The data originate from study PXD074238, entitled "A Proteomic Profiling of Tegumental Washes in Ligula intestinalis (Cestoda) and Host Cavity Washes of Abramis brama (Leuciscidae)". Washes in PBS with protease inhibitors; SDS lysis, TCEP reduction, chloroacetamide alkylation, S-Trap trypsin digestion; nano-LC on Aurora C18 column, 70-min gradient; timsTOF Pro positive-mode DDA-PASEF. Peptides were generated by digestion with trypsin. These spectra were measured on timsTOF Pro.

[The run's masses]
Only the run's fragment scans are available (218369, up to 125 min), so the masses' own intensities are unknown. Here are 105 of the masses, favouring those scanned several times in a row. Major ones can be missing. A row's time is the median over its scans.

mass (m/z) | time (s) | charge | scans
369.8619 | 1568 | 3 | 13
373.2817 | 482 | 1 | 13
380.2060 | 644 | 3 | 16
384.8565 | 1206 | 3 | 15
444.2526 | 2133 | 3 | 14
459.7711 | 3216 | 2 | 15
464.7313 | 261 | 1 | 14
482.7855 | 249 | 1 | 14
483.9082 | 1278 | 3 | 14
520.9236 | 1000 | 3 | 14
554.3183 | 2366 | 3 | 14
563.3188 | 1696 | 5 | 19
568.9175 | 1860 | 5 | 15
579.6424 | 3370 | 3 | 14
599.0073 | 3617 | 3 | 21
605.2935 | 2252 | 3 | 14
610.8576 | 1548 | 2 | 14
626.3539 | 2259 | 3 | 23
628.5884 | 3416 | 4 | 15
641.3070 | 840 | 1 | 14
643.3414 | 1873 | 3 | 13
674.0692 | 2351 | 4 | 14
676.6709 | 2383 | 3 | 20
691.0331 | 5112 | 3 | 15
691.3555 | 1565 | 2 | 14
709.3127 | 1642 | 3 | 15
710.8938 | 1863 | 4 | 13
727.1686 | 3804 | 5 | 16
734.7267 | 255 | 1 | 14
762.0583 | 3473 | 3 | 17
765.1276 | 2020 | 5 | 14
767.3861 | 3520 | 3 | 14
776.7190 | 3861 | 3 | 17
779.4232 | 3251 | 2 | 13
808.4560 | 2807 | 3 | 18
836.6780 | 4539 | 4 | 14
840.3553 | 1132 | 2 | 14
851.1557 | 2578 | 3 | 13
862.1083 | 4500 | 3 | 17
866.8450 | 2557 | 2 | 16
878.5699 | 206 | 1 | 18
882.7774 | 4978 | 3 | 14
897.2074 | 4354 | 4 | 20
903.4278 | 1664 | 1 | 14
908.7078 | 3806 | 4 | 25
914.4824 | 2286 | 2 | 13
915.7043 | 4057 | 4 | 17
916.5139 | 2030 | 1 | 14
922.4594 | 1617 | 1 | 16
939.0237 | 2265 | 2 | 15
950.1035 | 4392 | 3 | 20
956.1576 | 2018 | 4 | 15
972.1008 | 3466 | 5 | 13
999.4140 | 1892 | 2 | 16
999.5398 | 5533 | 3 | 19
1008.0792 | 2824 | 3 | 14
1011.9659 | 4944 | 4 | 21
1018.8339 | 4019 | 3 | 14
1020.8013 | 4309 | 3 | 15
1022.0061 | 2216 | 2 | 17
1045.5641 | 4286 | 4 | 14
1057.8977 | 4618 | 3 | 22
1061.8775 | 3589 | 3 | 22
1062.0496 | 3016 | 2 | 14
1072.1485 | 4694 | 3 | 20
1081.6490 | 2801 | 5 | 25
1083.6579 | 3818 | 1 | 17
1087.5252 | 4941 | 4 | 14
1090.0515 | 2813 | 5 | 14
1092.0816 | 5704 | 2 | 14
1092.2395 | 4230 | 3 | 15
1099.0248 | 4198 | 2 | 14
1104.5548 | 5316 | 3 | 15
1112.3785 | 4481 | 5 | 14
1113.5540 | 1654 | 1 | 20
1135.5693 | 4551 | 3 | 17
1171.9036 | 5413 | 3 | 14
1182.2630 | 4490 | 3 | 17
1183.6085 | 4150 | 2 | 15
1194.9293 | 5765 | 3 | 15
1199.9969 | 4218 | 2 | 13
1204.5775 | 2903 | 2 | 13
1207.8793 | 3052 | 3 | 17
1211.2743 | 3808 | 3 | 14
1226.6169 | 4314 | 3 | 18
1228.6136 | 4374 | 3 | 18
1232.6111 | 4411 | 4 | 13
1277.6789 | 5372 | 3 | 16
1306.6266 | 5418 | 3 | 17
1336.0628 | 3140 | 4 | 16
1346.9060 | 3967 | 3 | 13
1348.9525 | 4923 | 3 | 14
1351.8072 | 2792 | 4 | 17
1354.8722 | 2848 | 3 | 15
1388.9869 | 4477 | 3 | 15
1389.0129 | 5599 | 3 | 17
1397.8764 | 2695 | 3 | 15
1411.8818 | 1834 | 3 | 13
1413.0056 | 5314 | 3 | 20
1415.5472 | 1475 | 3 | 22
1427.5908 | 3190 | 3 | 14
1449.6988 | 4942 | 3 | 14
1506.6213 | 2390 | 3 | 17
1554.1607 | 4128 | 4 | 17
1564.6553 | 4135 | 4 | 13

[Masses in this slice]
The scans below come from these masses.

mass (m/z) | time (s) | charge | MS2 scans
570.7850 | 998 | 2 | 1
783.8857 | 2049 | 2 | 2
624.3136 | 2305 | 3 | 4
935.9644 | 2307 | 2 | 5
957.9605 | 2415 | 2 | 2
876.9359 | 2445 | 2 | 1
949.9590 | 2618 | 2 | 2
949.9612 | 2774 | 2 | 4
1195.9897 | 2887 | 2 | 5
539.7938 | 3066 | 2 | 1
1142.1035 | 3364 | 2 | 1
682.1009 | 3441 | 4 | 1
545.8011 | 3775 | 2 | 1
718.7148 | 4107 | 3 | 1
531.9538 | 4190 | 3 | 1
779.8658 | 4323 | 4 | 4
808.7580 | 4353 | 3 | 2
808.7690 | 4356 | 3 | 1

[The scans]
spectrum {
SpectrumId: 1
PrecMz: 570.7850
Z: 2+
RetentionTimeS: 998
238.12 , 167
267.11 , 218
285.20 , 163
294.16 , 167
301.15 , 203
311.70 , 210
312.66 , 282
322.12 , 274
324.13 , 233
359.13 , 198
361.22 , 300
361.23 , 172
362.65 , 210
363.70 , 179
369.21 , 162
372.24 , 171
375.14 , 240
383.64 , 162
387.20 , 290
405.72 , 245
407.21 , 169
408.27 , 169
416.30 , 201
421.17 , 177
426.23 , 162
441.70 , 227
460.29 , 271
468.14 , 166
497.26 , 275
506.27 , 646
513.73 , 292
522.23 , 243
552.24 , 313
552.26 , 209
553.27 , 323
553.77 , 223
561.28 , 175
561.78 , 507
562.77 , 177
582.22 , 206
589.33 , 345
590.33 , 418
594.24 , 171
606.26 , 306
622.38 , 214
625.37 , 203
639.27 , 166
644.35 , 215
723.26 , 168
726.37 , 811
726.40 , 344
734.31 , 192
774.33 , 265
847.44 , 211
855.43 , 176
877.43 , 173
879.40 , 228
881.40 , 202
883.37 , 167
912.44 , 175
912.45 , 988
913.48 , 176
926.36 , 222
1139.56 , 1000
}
Peptide matches:
1. EVGEHEVSVR (very strong)
Interpreted peaks: {"y3+": 361.22, "y6++": 363.70, "y4+": 460.29, "y9-H2O++": 497.26, "y9++": 506.27, "b5+": 552.24, "precursor-H2O++": 561.78, "y5+": 589.33, "y7+": 855.43, "y8+": 912.45}

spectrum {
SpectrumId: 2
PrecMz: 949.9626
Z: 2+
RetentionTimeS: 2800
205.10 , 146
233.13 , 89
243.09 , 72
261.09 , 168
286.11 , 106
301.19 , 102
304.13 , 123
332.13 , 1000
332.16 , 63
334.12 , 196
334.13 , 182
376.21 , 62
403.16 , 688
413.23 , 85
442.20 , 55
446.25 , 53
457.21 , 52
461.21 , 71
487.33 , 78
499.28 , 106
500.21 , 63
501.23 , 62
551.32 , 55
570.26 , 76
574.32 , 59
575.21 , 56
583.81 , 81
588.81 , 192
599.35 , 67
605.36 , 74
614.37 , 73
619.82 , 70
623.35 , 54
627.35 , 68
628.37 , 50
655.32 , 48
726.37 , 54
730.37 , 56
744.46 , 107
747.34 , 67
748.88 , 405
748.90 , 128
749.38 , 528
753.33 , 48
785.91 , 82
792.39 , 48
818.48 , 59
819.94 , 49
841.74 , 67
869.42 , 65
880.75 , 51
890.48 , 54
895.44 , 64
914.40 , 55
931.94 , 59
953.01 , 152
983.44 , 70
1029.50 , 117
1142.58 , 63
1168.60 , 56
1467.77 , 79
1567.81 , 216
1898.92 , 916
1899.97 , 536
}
Peptide matches:
1. (+27.99)-TMAAPYAEEYKEQLVK (weak)
Interpreted peaks: {"b2+": 261.09, "a3+": 304.13, "b3+": 332.13, "int(APY)": 332.16, "b4+": 403.16, "y4+": 487.33, "b5+": 500.21, "y5-NH3+": 599.35, "y6+": 744.46, "y12++": 748.88, "y12++ isotope": 749.38, "y14++": 819.94, "y7-NH3+": 890.48, "y13+": 1567.81, "precursor+": 1898.92}

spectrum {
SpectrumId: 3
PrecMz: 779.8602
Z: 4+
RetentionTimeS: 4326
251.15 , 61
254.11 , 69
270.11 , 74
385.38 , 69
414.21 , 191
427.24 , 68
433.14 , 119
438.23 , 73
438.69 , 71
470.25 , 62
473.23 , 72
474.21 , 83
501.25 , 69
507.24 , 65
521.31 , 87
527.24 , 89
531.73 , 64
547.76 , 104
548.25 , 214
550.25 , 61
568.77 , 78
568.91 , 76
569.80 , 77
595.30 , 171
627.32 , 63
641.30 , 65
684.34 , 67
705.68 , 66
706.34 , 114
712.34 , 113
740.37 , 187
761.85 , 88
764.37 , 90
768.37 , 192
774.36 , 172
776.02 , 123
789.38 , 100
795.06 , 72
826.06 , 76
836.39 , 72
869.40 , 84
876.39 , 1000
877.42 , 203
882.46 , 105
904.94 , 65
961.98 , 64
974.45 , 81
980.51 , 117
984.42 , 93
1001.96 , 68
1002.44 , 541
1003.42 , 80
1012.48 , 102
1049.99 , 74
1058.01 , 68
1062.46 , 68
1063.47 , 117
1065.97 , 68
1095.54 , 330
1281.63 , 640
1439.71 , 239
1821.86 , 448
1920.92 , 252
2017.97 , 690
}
Peptide matches:
1. IHYVEMGDGPPVLLC(+57.02)HGFPESWFSWR (strong)
Interpreted peaks: {"b2+": 251.15, "int(DGP)": 270.11, "b3+": 414.21, "int(EMGD)": 433.14, "y8++": 547.76, "b10++": 550.25, "y4+": 595.30, "y10-NH3++": 641.30, "y17+++": 705.68, "y5-NH3+": 764.37, "a9+": 974.45, "b9-H2O+": 984.42, "b9+": 1002.44, "y17++": 1058.01, "y14+": 1821.86, "y15+": 1920.92, "y16+": 2017.97}

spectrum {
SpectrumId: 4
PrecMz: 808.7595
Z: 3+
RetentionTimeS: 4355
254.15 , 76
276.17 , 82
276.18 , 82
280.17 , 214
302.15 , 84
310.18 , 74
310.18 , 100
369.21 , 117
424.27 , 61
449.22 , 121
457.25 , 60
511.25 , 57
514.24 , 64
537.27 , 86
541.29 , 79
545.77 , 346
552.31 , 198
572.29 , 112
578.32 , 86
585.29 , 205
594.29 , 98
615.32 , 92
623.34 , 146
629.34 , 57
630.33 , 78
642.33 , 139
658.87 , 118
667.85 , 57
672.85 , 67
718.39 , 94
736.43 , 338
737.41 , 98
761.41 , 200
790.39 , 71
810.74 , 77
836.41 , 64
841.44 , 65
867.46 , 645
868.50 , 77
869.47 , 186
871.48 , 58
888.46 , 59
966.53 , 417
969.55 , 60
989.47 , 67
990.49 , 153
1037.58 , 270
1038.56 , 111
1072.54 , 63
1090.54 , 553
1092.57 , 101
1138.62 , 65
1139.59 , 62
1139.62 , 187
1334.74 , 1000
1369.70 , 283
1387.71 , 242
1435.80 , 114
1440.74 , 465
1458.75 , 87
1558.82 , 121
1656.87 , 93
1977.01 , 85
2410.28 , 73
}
Peptide matches:
1. AMVFKPSPMTPVTAVMLAEIYK (very strong)
Interpreted peaks: {"int(FK)": 276.17, "b3+": 302.15, "y2+": 310.18, "int(PVTA)": 369.21, "b4+": 449.22, "int(PSPMT)": 514.24, "b10-NH3++": 537.27, "b10++": 545.77, "y4+": 552.31, "b11-H2O++": 585.29, "b11++": 594.29, "y5+": 623.34, "y12-H2O++": 658.87, "y13++": 718.39, "y6+": 736.43, "b7+": 761.41, "b16-NH3++": 836.41, "b8-NH3+": 841.44, "y7+": 867.46, "y8+": 966.53, "y9+": 1037.58, "b10-H2O+": 1072.54, "b10+": 1090.54, "y10+": 1138.62, "b21++": 1139.59, "y12+": 1334.74, "b13-H2O+": 1369.70, "b13+": 1387.71, "y13+": 1435.80, "b14-H2O+": 1440.74, "b14+": 1458.75}

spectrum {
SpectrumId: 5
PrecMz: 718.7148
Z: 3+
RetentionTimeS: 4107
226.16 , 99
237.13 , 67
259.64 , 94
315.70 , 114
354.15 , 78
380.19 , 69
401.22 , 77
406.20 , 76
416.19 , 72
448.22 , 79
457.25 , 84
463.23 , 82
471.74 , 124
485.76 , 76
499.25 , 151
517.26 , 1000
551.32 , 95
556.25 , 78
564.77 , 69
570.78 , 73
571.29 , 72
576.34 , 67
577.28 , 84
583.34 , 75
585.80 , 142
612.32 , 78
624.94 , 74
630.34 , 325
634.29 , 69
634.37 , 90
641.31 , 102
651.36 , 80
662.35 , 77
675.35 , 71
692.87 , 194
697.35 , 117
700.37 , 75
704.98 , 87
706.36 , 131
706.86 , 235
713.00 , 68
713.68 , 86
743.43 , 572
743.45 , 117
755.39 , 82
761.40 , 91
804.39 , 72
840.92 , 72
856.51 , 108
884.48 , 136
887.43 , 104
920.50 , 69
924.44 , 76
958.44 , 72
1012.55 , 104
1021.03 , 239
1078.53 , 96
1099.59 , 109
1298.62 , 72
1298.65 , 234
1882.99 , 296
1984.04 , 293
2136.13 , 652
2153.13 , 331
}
Peptide matches:
1. LGTN(+0.98)GVVHYINELLIPDSAK (strong)
Interpreted peaks: {"int(VH)": 237.13, "b9-NH3++": 463.23, "b9++": 471.74, "y5-H2O+": 499.25, "y5+": 517.26, "y6+": 630.34, "b12-NH3++": 641.31, "b13-H2O++": 697.35, "b13++": 706.36, "y7+": 743.43, "b8-H2O+": 761.40, "y8+": 856.51, "y16++": 884.48, "b9-H2O+": 924.44, "y19++": 1021.03, "y10+": 1099.59, "b12+": 1298.65, "y17+": 1882.99, "y18+": 1984.04}

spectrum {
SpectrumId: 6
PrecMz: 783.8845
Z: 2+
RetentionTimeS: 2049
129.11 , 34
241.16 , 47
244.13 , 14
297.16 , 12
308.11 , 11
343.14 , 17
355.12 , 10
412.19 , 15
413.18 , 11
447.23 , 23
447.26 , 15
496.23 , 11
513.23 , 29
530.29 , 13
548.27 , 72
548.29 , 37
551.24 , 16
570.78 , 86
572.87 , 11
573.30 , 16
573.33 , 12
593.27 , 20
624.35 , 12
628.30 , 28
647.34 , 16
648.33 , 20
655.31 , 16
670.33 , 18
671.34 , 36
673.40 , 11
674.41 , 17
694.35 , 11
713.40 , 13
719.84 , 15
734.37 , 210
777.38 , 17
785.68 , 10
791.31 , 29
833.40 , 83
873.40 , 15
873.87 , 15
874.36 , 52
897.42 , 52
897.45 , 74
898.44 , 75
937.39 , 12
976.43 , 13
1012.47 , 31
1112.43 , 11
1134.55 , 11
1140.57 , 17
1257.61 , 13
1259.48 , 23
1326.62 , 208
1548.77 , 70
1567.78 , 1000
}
Peptide matches:
1. (+27.99)-IVADKDYSVTANSR (strong)
Interpreted peaks: {"imm(R)": 129.11, "b2+": 241.16, "y4+": 447.23, "y5+": 548.29, "y10++": 570.78, "y11++": 628.30, "y6+": 647.34, "y12-NH3++": 655.31, "b6+": 670.33, "y7+": 734.37, "b7+": 833.40, "y8+": 897.45, "y9+": 1012.47, "y10+": 1140.57, "y12+": 1326.62}

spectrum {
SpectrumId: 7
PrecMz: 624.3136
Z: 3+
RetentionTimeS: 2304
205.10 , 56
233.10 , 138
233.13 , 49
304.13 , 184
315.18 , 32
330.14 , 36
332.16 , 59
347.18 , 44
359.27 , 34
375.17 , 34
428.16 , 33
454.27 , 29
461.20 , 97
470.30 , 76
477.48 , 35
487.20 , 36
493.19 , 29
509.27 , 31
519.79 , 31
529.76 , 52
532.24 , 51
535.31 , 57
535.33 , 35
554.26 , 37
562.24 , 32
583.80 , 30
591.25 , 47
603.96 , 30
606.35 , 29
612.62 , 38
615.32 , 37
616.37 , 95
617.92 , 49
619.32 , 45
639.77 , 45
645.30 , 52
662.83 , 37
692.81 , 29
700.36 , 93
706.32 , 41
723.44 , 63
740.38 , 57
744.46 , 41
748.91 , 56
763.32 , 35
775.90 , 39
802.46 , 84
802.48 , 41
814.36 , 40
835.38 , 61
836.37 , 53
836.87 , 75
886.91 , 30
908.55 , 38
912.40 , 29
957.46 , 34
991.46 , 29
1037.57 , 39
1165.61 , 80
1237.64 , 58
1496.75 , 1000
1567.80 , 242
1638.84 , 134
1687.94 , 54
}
Peptide matches:
1. TMAAPYAEEYKEQLVK (very strong)
Interpreted peaks: {"a2+": 205.10, "b2+": 233.10, "b3+": 304.13, "int(APY)": 332.16, "y3+": 359.27, "b4+": 375.17, "y7++": 454.27, "int(PYAE)": 461.20, "y4-NH3+": 470.30, "int(YAEE)": 493.19, "y5+": 616.37, "b12++": 692.81, "y11++": 700.36, "b7+": 706.32, "y12-NH3++": 740.38, "y6+": 744.46, "y13-NH3++": 775.90, "b8+": 835.38, "y9+": 1165.61, "y12+": 1496.75, "y13+": 1567.80, "y14+": 1638.84}

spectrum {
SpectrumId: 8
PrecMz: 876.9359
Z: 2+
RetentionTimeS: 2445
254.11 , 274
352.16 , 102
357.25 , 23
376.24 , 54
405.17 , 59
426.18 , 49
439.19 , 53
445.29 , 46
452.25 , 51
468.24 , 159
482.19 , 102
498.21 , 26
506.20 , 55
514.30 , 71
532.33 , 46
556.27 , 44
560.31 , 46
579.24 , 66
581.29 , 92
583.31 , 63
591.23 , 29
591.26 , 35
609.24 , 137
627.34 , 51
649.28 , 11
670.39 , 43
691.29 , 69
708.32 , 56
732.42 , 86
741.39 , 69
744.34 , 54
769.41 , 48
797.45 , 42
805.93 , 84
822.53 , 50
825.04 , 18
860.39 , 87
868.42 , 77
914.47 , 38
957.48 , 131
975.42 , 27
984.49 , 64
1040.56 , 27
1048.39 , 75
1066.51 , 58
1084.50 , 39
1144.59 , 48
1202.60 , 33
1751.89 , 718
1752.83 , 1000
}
Peptide matches: not identified

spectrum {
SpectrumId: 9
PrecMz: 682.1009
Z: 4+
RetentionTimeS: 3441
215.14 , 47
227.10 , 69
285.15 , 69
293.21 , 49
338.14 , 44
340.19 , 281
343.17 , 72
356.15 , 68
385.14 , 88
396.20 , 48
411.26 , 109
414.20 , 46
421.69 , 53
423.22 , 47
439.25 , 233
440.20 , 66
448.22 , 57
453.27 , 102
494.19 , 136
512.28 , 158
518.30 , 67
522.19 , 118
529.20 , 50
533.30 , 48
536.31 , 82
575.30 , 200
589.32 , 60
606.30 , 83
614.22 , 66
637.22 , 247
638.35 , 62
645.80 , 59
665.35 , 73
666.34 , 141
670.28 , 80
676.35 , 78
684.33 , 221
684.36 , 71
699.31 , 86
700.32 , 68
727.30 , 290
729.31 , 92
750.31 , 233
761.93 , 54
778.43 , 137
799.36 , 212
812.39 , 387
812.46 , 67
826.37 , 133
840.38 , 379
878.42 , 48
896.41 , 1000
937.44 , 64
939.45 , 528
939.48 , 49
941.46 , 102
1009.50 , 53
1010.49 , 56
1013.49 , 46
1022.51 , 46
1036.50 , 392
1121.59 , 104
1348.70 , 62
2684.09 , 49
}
Peptide matches:
1. IC(+57.02)QMHGIVPIVEPEILPDGDHDLK (very strong)
Interpreted peaks: {"int(EP)": 227.10, "int(PEI)": 340.19, "int(EPE)": 356.15, "int(PDGD)": 385.14, "int(PIVE)": 439.25, "y8-NH3++": 440.20, "int(PEIL)": 453.27, "y4+": 512.28, "int(PDGDH)": 522.19, "int(PIVEP)": 536.31, "b10++": 575.30, "int(PDGDHD)": 637.22, "y12-NH3++": 666.34, "b5+": 670.28, "y6+": 684.33, "a6+": 699.31, "b6+": 727.30, "y7+": 799.36, "a7+": 812.39, "b7+": 840.38, "y8+": 896.41, "b8+": 939.45, "y9+": 1009.50, "b9+": 1036.50}

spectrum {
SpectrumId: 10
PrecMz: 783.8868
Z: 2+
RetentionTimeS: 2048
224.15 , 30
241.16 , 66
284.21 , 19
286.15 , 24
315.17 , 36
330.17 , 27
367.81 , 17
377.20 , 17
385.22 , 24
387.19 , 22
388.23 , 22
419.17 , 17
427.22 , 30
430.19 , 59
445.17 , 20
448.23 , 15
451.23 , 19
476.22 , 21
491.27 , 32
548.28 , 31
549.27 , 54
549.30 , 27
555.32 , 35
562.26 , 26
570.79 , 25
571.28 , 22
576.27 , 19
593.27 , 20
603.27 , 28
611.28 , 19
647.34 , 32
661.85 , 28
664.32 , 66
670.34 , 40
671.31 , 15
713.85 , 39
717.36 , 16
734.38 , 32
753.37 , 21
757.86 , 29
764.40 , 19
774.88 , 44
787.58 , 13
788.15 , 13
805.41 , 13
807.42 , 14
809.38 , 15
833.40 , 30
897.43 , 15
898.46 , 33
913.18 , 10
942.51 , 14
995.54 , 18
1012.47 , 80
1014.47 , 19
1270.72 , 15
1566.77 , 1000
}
Same precursor as scan 6 and at about the same time. Shared peaks include scan 6's b6+, b7+, y5+, y6+, y7+, y8+, y9+ and y10++.
Peptide matches:
1. (+27.99)-IVADKDYSVTANSR (moderate)
Interpreted peaks: {"b2+": 241.16, "b4+": 427.22, "int(ADKD)": 430.19, "y5+": 548.28, "b5+": 555.32, "y10-NH3++": 562.26, "y10++": 570.79, "y6+": 647.34, "b6+": 670.34, "y7-NH3+": 717.36, "y7+": 734.38, "precursor-H2O++": 774.88, "a7+": 805.41, "b7+": 833.40, "y8+": 897.43, "y9+": 1012.47, "precursor+": 1566.77}

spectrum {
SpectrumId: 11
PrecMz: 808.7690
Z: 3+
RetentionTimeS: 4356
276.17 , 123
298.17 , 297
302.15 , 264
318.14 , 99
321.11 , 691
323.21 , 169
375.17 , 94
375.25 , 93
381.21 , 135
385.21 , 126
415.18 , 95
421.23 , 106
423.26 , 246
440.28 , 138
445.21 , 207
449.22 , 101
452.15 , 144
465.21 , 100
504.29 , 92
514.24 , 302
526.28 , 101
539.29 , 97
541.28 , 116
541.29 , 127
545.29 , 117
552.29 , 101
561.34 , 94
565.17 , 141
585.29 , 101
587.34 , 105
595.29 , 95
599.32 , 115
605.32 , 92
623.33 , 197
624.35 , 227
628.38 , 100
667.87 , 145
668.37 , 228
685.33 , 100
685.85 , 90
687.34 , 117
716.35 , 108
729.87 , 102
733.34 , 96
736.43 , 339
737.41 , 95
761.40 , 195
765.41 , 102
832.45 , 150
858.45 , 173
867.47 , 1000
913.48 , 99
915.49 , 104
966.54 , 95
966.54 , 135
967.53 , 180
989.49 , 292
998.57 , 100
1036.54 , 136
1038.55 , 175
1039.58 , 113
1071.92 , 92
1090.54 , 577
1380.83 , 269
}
The same precursor as scan 4 and at about the same time. The peaks in common include scan 4's b3+, b4+, b7+, b10+, y5+, y6+, y7+ and y8+.
Peptide matches:
1. AMVFKPSPMTPVTAVMLAEIYK (very strong)
Interpreted peaks: {"int(TPV)": 298.17, "b3+": 302.15, "a4+": 421.23, "y3+": 423.26, "int(MLAE)": 445.21, "b4+": 449.22, "b11-H2O++": 585.29, "int(PVTAVM)": 599.32, "y5-H2O+": 605.32, "y5+": 623.33, "y12++": 667.87, "y12++ isotope": 668.37, "b13-NH3++": 685.85, "b14++": 729.87, "y6+": 736.43, "b7+": 761.40, "y15++": 832.45, "b8+": 858.45, "y7+": 867.47, "y17-H2O++": 915.49, "y8+": 966.54, "b9+": 989.49, "b10+": 1090.54}

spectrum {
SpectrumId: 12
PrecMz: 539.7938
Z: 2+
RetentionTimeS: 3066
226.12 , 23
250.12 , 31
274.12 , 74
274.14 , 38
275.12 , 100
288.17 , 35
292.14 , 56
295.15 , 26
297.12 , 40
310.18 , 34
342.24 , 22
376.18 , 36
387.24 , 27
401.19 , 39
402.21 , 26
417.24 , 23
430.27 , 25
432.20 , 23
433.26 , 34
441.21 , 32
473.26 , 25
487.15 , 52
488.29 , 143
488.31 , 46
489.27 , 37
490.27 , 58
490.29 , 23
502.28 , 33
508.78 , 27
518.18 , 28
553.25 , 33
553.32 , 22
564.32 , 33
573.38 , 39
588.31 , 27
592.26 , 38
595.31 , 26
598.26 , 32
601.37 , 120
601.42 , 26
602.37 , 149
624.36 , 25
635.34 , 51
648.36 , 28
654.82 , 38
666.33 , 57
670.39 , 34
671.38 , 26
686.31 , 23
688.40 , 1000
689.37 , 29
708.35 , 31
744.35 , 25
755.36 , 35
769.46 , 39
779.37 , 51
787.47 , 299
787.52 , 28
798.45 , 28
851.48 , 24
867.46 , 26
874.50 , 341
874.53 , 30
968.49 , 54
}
Peptide matches:
1. GFSVSLAELR (very strong)
Interpreted peaks: {"b3-H2O+": 274.12, "int(SVS)": 274.14, "y3+": 417.24, "y4+": 488.29, "y9-H2O++": 502.28, "y5+": 601.37, "y6-H2O+": 670.39, "y6-NH3+": 671.38, "y6+": 688.40, "y7-H2O+": 769.46, "y7+": 787.47, "y8+": 874.50}

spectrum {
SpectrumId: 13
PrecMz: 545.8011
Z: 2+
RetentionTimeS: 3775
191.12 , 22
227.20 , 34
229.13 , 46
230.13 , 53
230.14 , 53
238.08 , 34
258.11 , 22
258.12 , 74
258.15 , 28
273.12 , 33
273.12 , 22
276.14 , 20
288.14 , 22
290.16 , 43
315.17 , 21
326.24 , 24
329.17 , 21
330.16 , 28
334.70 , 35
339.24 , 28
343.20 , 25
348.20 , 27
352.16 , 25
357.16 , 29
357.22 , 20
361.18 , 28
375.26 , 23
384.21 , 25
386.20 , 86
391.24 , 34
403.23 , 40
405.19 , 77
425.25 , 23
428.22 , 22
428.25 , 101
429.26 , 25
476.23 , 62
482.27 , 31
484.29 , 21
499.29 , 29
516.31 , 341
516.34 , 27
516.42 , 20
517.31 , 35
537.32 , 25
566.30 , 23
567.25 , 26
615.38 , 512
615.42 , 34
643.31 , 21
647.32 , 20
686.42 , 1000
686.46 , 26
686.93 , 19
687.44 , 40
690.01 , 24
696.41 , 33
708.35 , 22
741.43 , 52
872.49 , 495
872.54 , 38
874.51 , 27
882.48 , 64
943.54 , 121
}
Peptide matches:
1. FAWAVLLDR (very strong)
Interpreted peaks: {"int(AW-CO)": 230.13, "int(AW)": 258.12, "y2-NH3+": 273.12, "y3-NH3+": 386.20, "y3+": 403.23, "b3+": 405.19, "y7-NH3++": 428.25, "b4+": 476.23, "y4-NH3+": 499.29, "y4+": 516.31, "y5+": 615.38, "y6+": 686.42, "y7+": 872.49, "y8+": 943.54}

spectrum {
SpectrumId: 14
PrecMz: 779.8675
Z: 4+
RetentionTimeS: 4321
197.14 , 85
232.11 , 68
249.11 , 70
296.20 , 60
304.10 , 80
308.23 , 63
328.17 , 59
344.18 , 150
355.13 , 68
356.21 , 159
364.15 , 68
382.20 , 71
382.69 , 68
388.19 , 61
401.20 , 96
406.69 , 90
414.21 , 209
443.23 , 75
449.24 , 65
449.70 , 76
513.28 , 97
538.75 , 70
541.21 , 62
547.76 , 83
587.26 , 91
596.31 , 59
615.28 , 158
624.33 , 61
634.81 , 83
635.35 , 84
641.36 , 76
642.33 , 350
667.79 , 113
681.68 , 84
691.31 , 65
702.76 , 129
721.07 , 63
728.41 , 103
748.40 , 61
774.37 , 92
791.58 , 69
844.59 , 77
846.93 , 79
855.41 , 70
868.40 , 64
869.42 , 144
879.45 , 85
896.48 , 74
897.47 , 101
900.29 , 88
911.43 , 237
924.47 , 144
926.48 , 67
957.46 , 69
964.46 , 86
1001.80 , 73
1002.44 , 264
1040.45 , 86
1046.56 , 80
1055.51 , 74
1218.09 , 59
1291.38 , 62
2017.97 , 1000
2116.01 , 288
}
The same precursor as scan 3 and at about the same time. The peaks in common include that scan's b3+, b9+, y8++ and y16+.
Peptide matches:
1. IHYVEMGDGPPVLLC(+57.02)HGFPESWFSWR (strong)
Interpreted peaks: {"y2-NH3+": 344.18, "b7-H2O++": 406.69, "b3+": 414.21, "b4+": 513.28, "y8-H2O++": 538.75, "y8++": 547.76, "b5+": 642.33, "y6+": 868.40, "y14++": 911.43, "y25+++": 1001.80, "b9+": 1002.44, "y16+": 2017.97}

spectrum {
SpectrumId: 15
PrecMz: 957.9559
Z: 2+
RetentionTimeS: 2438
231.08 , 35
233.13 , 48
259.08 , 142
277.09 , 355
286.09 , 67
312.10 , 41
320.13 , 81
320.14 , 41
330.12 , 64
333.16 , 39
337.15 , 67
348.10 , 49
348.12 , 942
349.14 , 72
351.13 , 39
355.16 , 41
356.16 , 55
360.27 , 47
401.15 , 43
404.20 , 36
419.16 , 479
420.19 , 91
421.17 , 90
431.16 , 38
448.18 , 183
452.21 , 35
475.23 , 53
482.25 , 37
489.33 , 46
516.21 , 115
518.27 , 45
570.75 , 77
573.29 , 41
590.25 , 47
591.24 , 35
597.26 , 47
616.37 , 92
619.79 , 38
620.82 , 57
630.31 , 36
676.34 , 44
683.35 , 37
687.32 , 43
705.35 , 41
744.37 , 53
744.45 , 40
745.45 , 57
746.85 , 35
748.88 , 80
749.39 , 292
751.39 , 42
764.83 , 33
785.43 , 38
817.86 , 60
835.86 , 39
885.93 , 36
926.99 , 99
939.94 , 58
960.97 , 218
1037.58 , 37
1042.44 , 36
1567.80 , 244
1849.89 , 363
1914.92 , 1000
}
Peptide matches:
1. (+27.99)-TM(+15.99)AAPYAEEYKEQLVK (weak)
Interpreted peaks: {"b2-H2O+": 259.08, "b2+": 277.09, "a3+": 320.13, "b3+": 348.12, "b4-CH4SO+": 355.16, "b4-H2O+": 401.15, "b4+": 419.16, "b5-CH4SO+": 452.21, "b5+": 516.21, "int(PYAEE)": 590.25, "y5+": 616.37, "y12++": 748.88, "y13+": 1567.80, "precursor+": 1914.92}

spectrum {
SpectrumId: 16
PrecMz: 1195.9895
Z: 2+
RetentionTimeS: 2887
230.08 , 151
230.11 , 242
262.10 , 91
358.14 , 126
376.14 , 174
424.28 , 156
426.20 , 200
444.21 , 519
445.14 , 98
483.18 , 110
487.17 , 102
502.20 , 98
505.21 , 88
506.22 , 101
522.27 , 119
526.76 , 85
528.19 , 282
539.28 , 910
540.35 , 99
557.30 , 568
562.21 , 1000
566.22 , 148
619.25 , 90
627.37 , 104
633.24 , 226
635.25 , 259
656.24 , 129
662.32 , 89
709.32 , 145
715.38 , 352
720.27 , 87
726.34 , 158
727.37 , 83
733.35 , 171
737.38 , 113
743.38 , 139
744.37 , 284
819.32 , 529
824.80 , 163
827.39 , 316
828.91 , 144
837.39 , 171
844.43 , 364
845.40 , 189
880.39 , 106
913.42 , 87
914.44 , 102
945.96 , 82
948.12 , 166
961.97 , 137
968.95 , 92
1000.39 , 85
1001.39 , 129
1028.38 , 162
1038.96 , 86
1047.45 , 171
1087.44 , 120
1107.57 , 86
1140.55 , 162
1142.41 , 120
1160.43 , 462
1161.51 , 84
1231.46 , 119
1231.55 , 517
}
Peptide matches:
1. DNLTLWTSDNAPDEGEGGE(+14.02)GGEN (very weak)
2. DNLTLWTSDNAPDEGE(+14.02)GGEGGEN (very weak)
Same sequence; the site is what is uncertain.
Interpreted peaks (first sequence): {"b2+": 230.08, "y2+": 262.10, "y4-H2O+": 358.14, "y4+": 376.14, "b4-H2O+": 426.20, "b4+": 444.21, "int(PDEGE)": 528.19, "b5-H2O+": 539.28, "b5+": 557.30, "y7+": 633.24, "b6-NH3+": 726.34, "b6+": 743.38, "y9+": 819.32, "b7-NH3+": 827.39, "b7+": 844.43, "b8-NH3+": 914.44, "y12-H2O+": 1142.41, "y12+": 1160.43, "y13+": 1231.46, "b11+": 1231.55}

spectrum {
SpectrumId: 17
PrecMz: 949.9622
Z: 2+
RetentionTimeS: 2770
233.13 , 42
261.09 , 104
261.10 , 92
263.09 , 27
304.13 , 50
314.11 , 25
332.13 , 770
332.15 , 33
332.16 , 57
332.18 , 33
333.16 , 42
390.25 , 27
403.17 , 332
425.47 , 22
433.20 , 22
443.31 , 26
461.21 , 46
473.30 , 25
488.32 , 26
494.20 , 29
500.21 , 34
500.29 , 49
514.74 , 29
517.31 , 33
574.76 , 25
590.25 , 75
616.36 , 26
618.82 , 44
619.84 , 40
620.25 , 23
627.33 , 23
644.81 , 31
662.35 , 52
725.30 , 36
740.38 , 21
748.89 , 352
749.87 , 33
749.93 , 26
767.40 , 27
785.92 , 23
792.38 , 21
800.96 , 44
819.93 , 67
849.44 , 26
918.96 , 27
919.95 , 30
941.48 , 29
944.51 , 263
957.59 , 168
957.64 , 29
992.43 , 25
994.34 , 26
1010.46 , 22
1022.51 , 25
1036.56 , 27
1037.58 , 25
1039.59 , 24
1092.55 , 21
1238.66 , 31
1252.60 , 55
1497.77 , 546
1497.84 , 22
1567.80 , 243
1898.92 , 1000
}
Peptide matches:
1. (+27.99)-TMAAPYAEEYKEQLVK (weak)
Interpreted peaks: {"b2+": 261.09, "a3+": 304.13, "b3-H2O+": 314.11, "b3+": 332.13, "b4+": 403.17, "b5+": 500.21, "y5+": 616.36, "y10++": 618.82, "y12-NH3++": 740.38, "y12++": 748.89, "y14++": 819.93, "y8+": 1036.56, "y13+": 1567.80, "precursor+": 1898.92}

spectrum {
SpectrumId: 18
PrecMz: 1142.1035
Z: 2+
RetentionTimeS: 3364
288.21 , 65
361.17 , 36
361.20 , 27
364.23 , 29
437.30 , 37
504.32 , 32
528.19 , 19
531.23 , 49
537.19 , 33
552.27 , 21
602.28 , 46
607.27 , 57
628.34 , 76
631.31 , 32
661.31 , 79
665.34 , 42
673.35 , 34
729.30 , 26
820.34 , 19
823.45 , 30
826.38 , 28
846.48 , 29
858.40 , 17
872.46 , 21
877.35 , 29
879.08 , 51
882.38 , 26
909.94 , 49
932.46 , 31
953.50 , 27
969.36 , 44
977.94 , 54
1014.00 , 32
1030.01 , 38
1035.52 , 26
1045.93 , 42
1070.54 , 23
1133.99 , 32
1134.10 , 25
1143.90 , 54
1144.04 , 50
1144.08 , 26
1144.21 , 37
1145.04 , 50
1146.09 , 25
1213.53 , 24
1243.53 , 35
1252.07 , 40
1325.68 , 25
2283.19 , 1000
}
Peptide matches: unassigned

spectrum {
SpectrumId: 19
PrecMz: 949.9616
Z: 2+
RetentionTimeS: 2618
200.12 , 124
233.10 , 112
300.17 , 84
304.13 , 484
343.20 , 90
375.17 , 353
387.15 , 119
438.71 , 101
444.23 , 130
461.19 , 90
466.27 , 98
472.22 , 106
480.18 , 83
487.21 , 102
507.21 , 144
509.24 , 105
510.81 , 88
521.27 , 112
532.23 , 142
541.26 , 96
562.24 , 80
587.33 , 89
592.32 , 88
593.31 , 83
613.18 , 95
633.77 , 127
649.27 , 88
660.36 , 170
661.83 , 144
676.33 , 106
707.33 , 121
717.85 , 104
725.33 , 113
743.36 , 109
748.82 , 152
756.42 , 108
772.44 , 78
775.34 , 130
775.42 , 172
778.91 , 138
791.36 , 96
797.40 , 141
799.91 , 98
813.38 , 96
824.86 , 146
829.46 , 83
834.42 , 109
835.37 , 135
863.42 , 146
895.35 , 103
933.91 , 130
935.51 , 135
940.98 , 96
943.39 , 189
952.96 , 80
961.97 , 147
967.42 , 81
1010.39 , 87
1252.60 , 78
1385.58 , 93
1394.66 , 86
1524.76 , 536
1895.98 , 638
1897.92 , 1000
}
Peptide matches:
1. TMAAPYAEEYKEQLVK(+27.99) (weak)
Interpreted peaks: {"b2+": 233.10, "b3+": 304.13, "b4+": 375.17, "b5+": 472.22, "b14++": 813.38, "b8+": 835.37, "y7+": 935.51, "y12+": 1524.76}

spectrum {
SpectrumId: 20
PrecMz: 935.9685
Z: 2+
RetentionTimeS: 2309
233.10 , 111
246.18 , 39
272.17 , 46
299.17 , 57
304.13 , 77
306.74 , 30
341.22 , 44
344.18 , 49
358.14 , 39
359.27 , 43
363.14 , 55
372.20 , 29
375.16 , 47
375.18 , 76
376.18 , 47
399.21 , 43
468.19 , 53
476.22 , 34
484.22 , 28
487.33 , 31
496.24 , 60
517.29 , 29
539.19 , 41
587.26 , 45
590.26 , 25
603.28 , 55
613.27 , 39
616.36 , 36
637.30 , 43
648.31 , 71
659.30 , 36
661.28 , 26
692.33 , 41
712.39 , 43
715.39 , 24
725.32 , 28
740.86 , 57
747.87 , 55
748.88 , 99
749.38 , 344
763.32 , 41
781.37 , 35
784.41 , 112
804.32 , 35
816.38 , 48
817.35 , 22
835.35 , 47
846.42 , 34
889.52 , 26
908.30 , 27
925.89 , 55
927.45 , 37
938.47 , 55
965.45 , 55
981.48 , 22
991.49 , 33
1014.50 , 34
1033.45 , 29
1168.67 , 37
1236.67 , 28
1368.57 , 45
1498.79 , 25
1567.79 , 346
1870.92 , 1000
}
The same neutral mass as scan 7, in a different charge state and at about the same time. The peaks in common include scan 7's b2+, b3+, b4+, y3+, y5+ and y13+.
Peptide matches:
1. TMAAPYAEEYKEQLVK (very strong)
Interpreted peaks: {"b2+": 233.10, "y2+": 246.18, "b3+": 304.13, "y3+": 359.27, "b4+": 375.16, "y4+": 487.33, "y5+": 616.36, "y12++": 748.88, "y13++": 784.41, "b8-H2O+": 817.35, "b8+": 835.35, "y7-H2O+": 889.52, "precursor-NH3++": 927.45, "y10+": 1236.67, "y13+": 1567.79, "precursor+": 1870.92}

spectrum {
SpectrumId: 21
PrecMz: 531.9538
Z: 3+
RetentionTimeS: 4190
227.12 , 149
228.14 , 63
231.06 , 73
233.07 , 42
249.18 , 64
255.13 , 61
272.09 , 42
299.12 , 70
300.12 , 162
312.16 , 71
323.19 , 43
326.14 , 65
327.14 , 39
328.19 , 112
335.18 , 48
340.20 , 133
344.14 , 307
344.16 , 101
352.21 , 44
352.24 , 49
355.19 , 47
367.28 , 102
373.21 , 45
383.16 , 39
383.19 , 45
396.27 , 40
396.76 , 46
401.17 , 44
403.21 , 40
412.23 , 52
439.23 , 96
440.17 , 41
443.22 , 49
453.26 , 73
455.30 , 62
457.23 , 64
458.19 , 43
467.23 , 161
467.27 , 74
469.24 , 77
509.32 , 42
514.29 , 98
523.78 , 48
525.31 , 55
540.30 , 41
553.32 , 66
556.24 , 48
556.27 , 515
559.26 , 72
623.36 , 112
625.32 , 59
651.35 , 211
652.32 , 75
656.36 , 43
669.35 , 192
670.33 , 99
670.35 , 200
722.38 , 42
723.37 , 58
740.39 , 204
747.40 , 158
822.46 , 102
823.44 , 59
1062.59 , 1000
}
Peptide matches:
1. IDDLVGGLAALSELHA (very strong)
Interpreted peaks: {"y2+": 227.12, "b3-H2O+": 326.14, "y6++": 335.18, "y3+": 340.20, "b3+": 344.14, "b4+": 457.23, "int(SELH)": 467.23, "y4+": 469.24, "y5+": 556.27, "y6-H2O+": 651.35, "y6+": 669.35, "b7+": 670.33, "y7-H2O+": 722.38, "y7+": 740.39}

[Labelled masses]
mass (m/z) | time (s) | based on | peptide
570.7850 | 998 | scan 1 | EVGEHEVSVR
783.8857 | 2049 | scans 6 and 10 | (+27.99)-IVADKDYSVTANSR
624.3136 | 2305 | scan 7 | TMAAPYAEEYKEQLVK
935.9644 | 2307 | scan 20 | TMAAPYAEEYKEQLVK
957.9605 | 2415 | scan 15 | (+27.99)-TM(+15.99)AAPYAEEYKEQLVK (only a guess)
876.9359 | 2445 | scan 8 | not assigned
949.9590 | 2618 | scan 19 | TMAAPYAEEYKEQLVK(+27.99) (only a guess)
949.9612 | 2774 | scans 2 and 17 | (+27.99)-TMAAPYAEEYKEQLVK (only a guess)
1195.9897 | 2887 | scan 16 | DNLTLWTSDNAPDEGEGGE(+14.02)GGEN (only a guess)
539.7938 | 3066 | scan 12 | GFSVSLAELR
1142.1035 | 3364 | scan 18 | not assigned
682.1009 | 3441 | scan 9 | IC(+57.02)QMHGIVPIVEPEILPDGDHDLK
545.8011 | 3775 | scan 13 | FAWAVLLDR
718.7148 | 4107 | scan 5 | LGTN(+0.98)GVVHYINELLIPDSAK
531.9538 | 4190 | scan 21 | IDDLVGGLAALSELHA
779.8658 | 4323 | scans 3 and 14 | IHYVEMGDGPPVLLC(+57.02)HGFPESWFSWR
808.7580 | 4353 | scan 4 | AMVFKPSPMTPVTAVMLAEIYK
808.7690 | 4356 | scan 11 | AMVFKPSPMTPVTAVMLAEIYK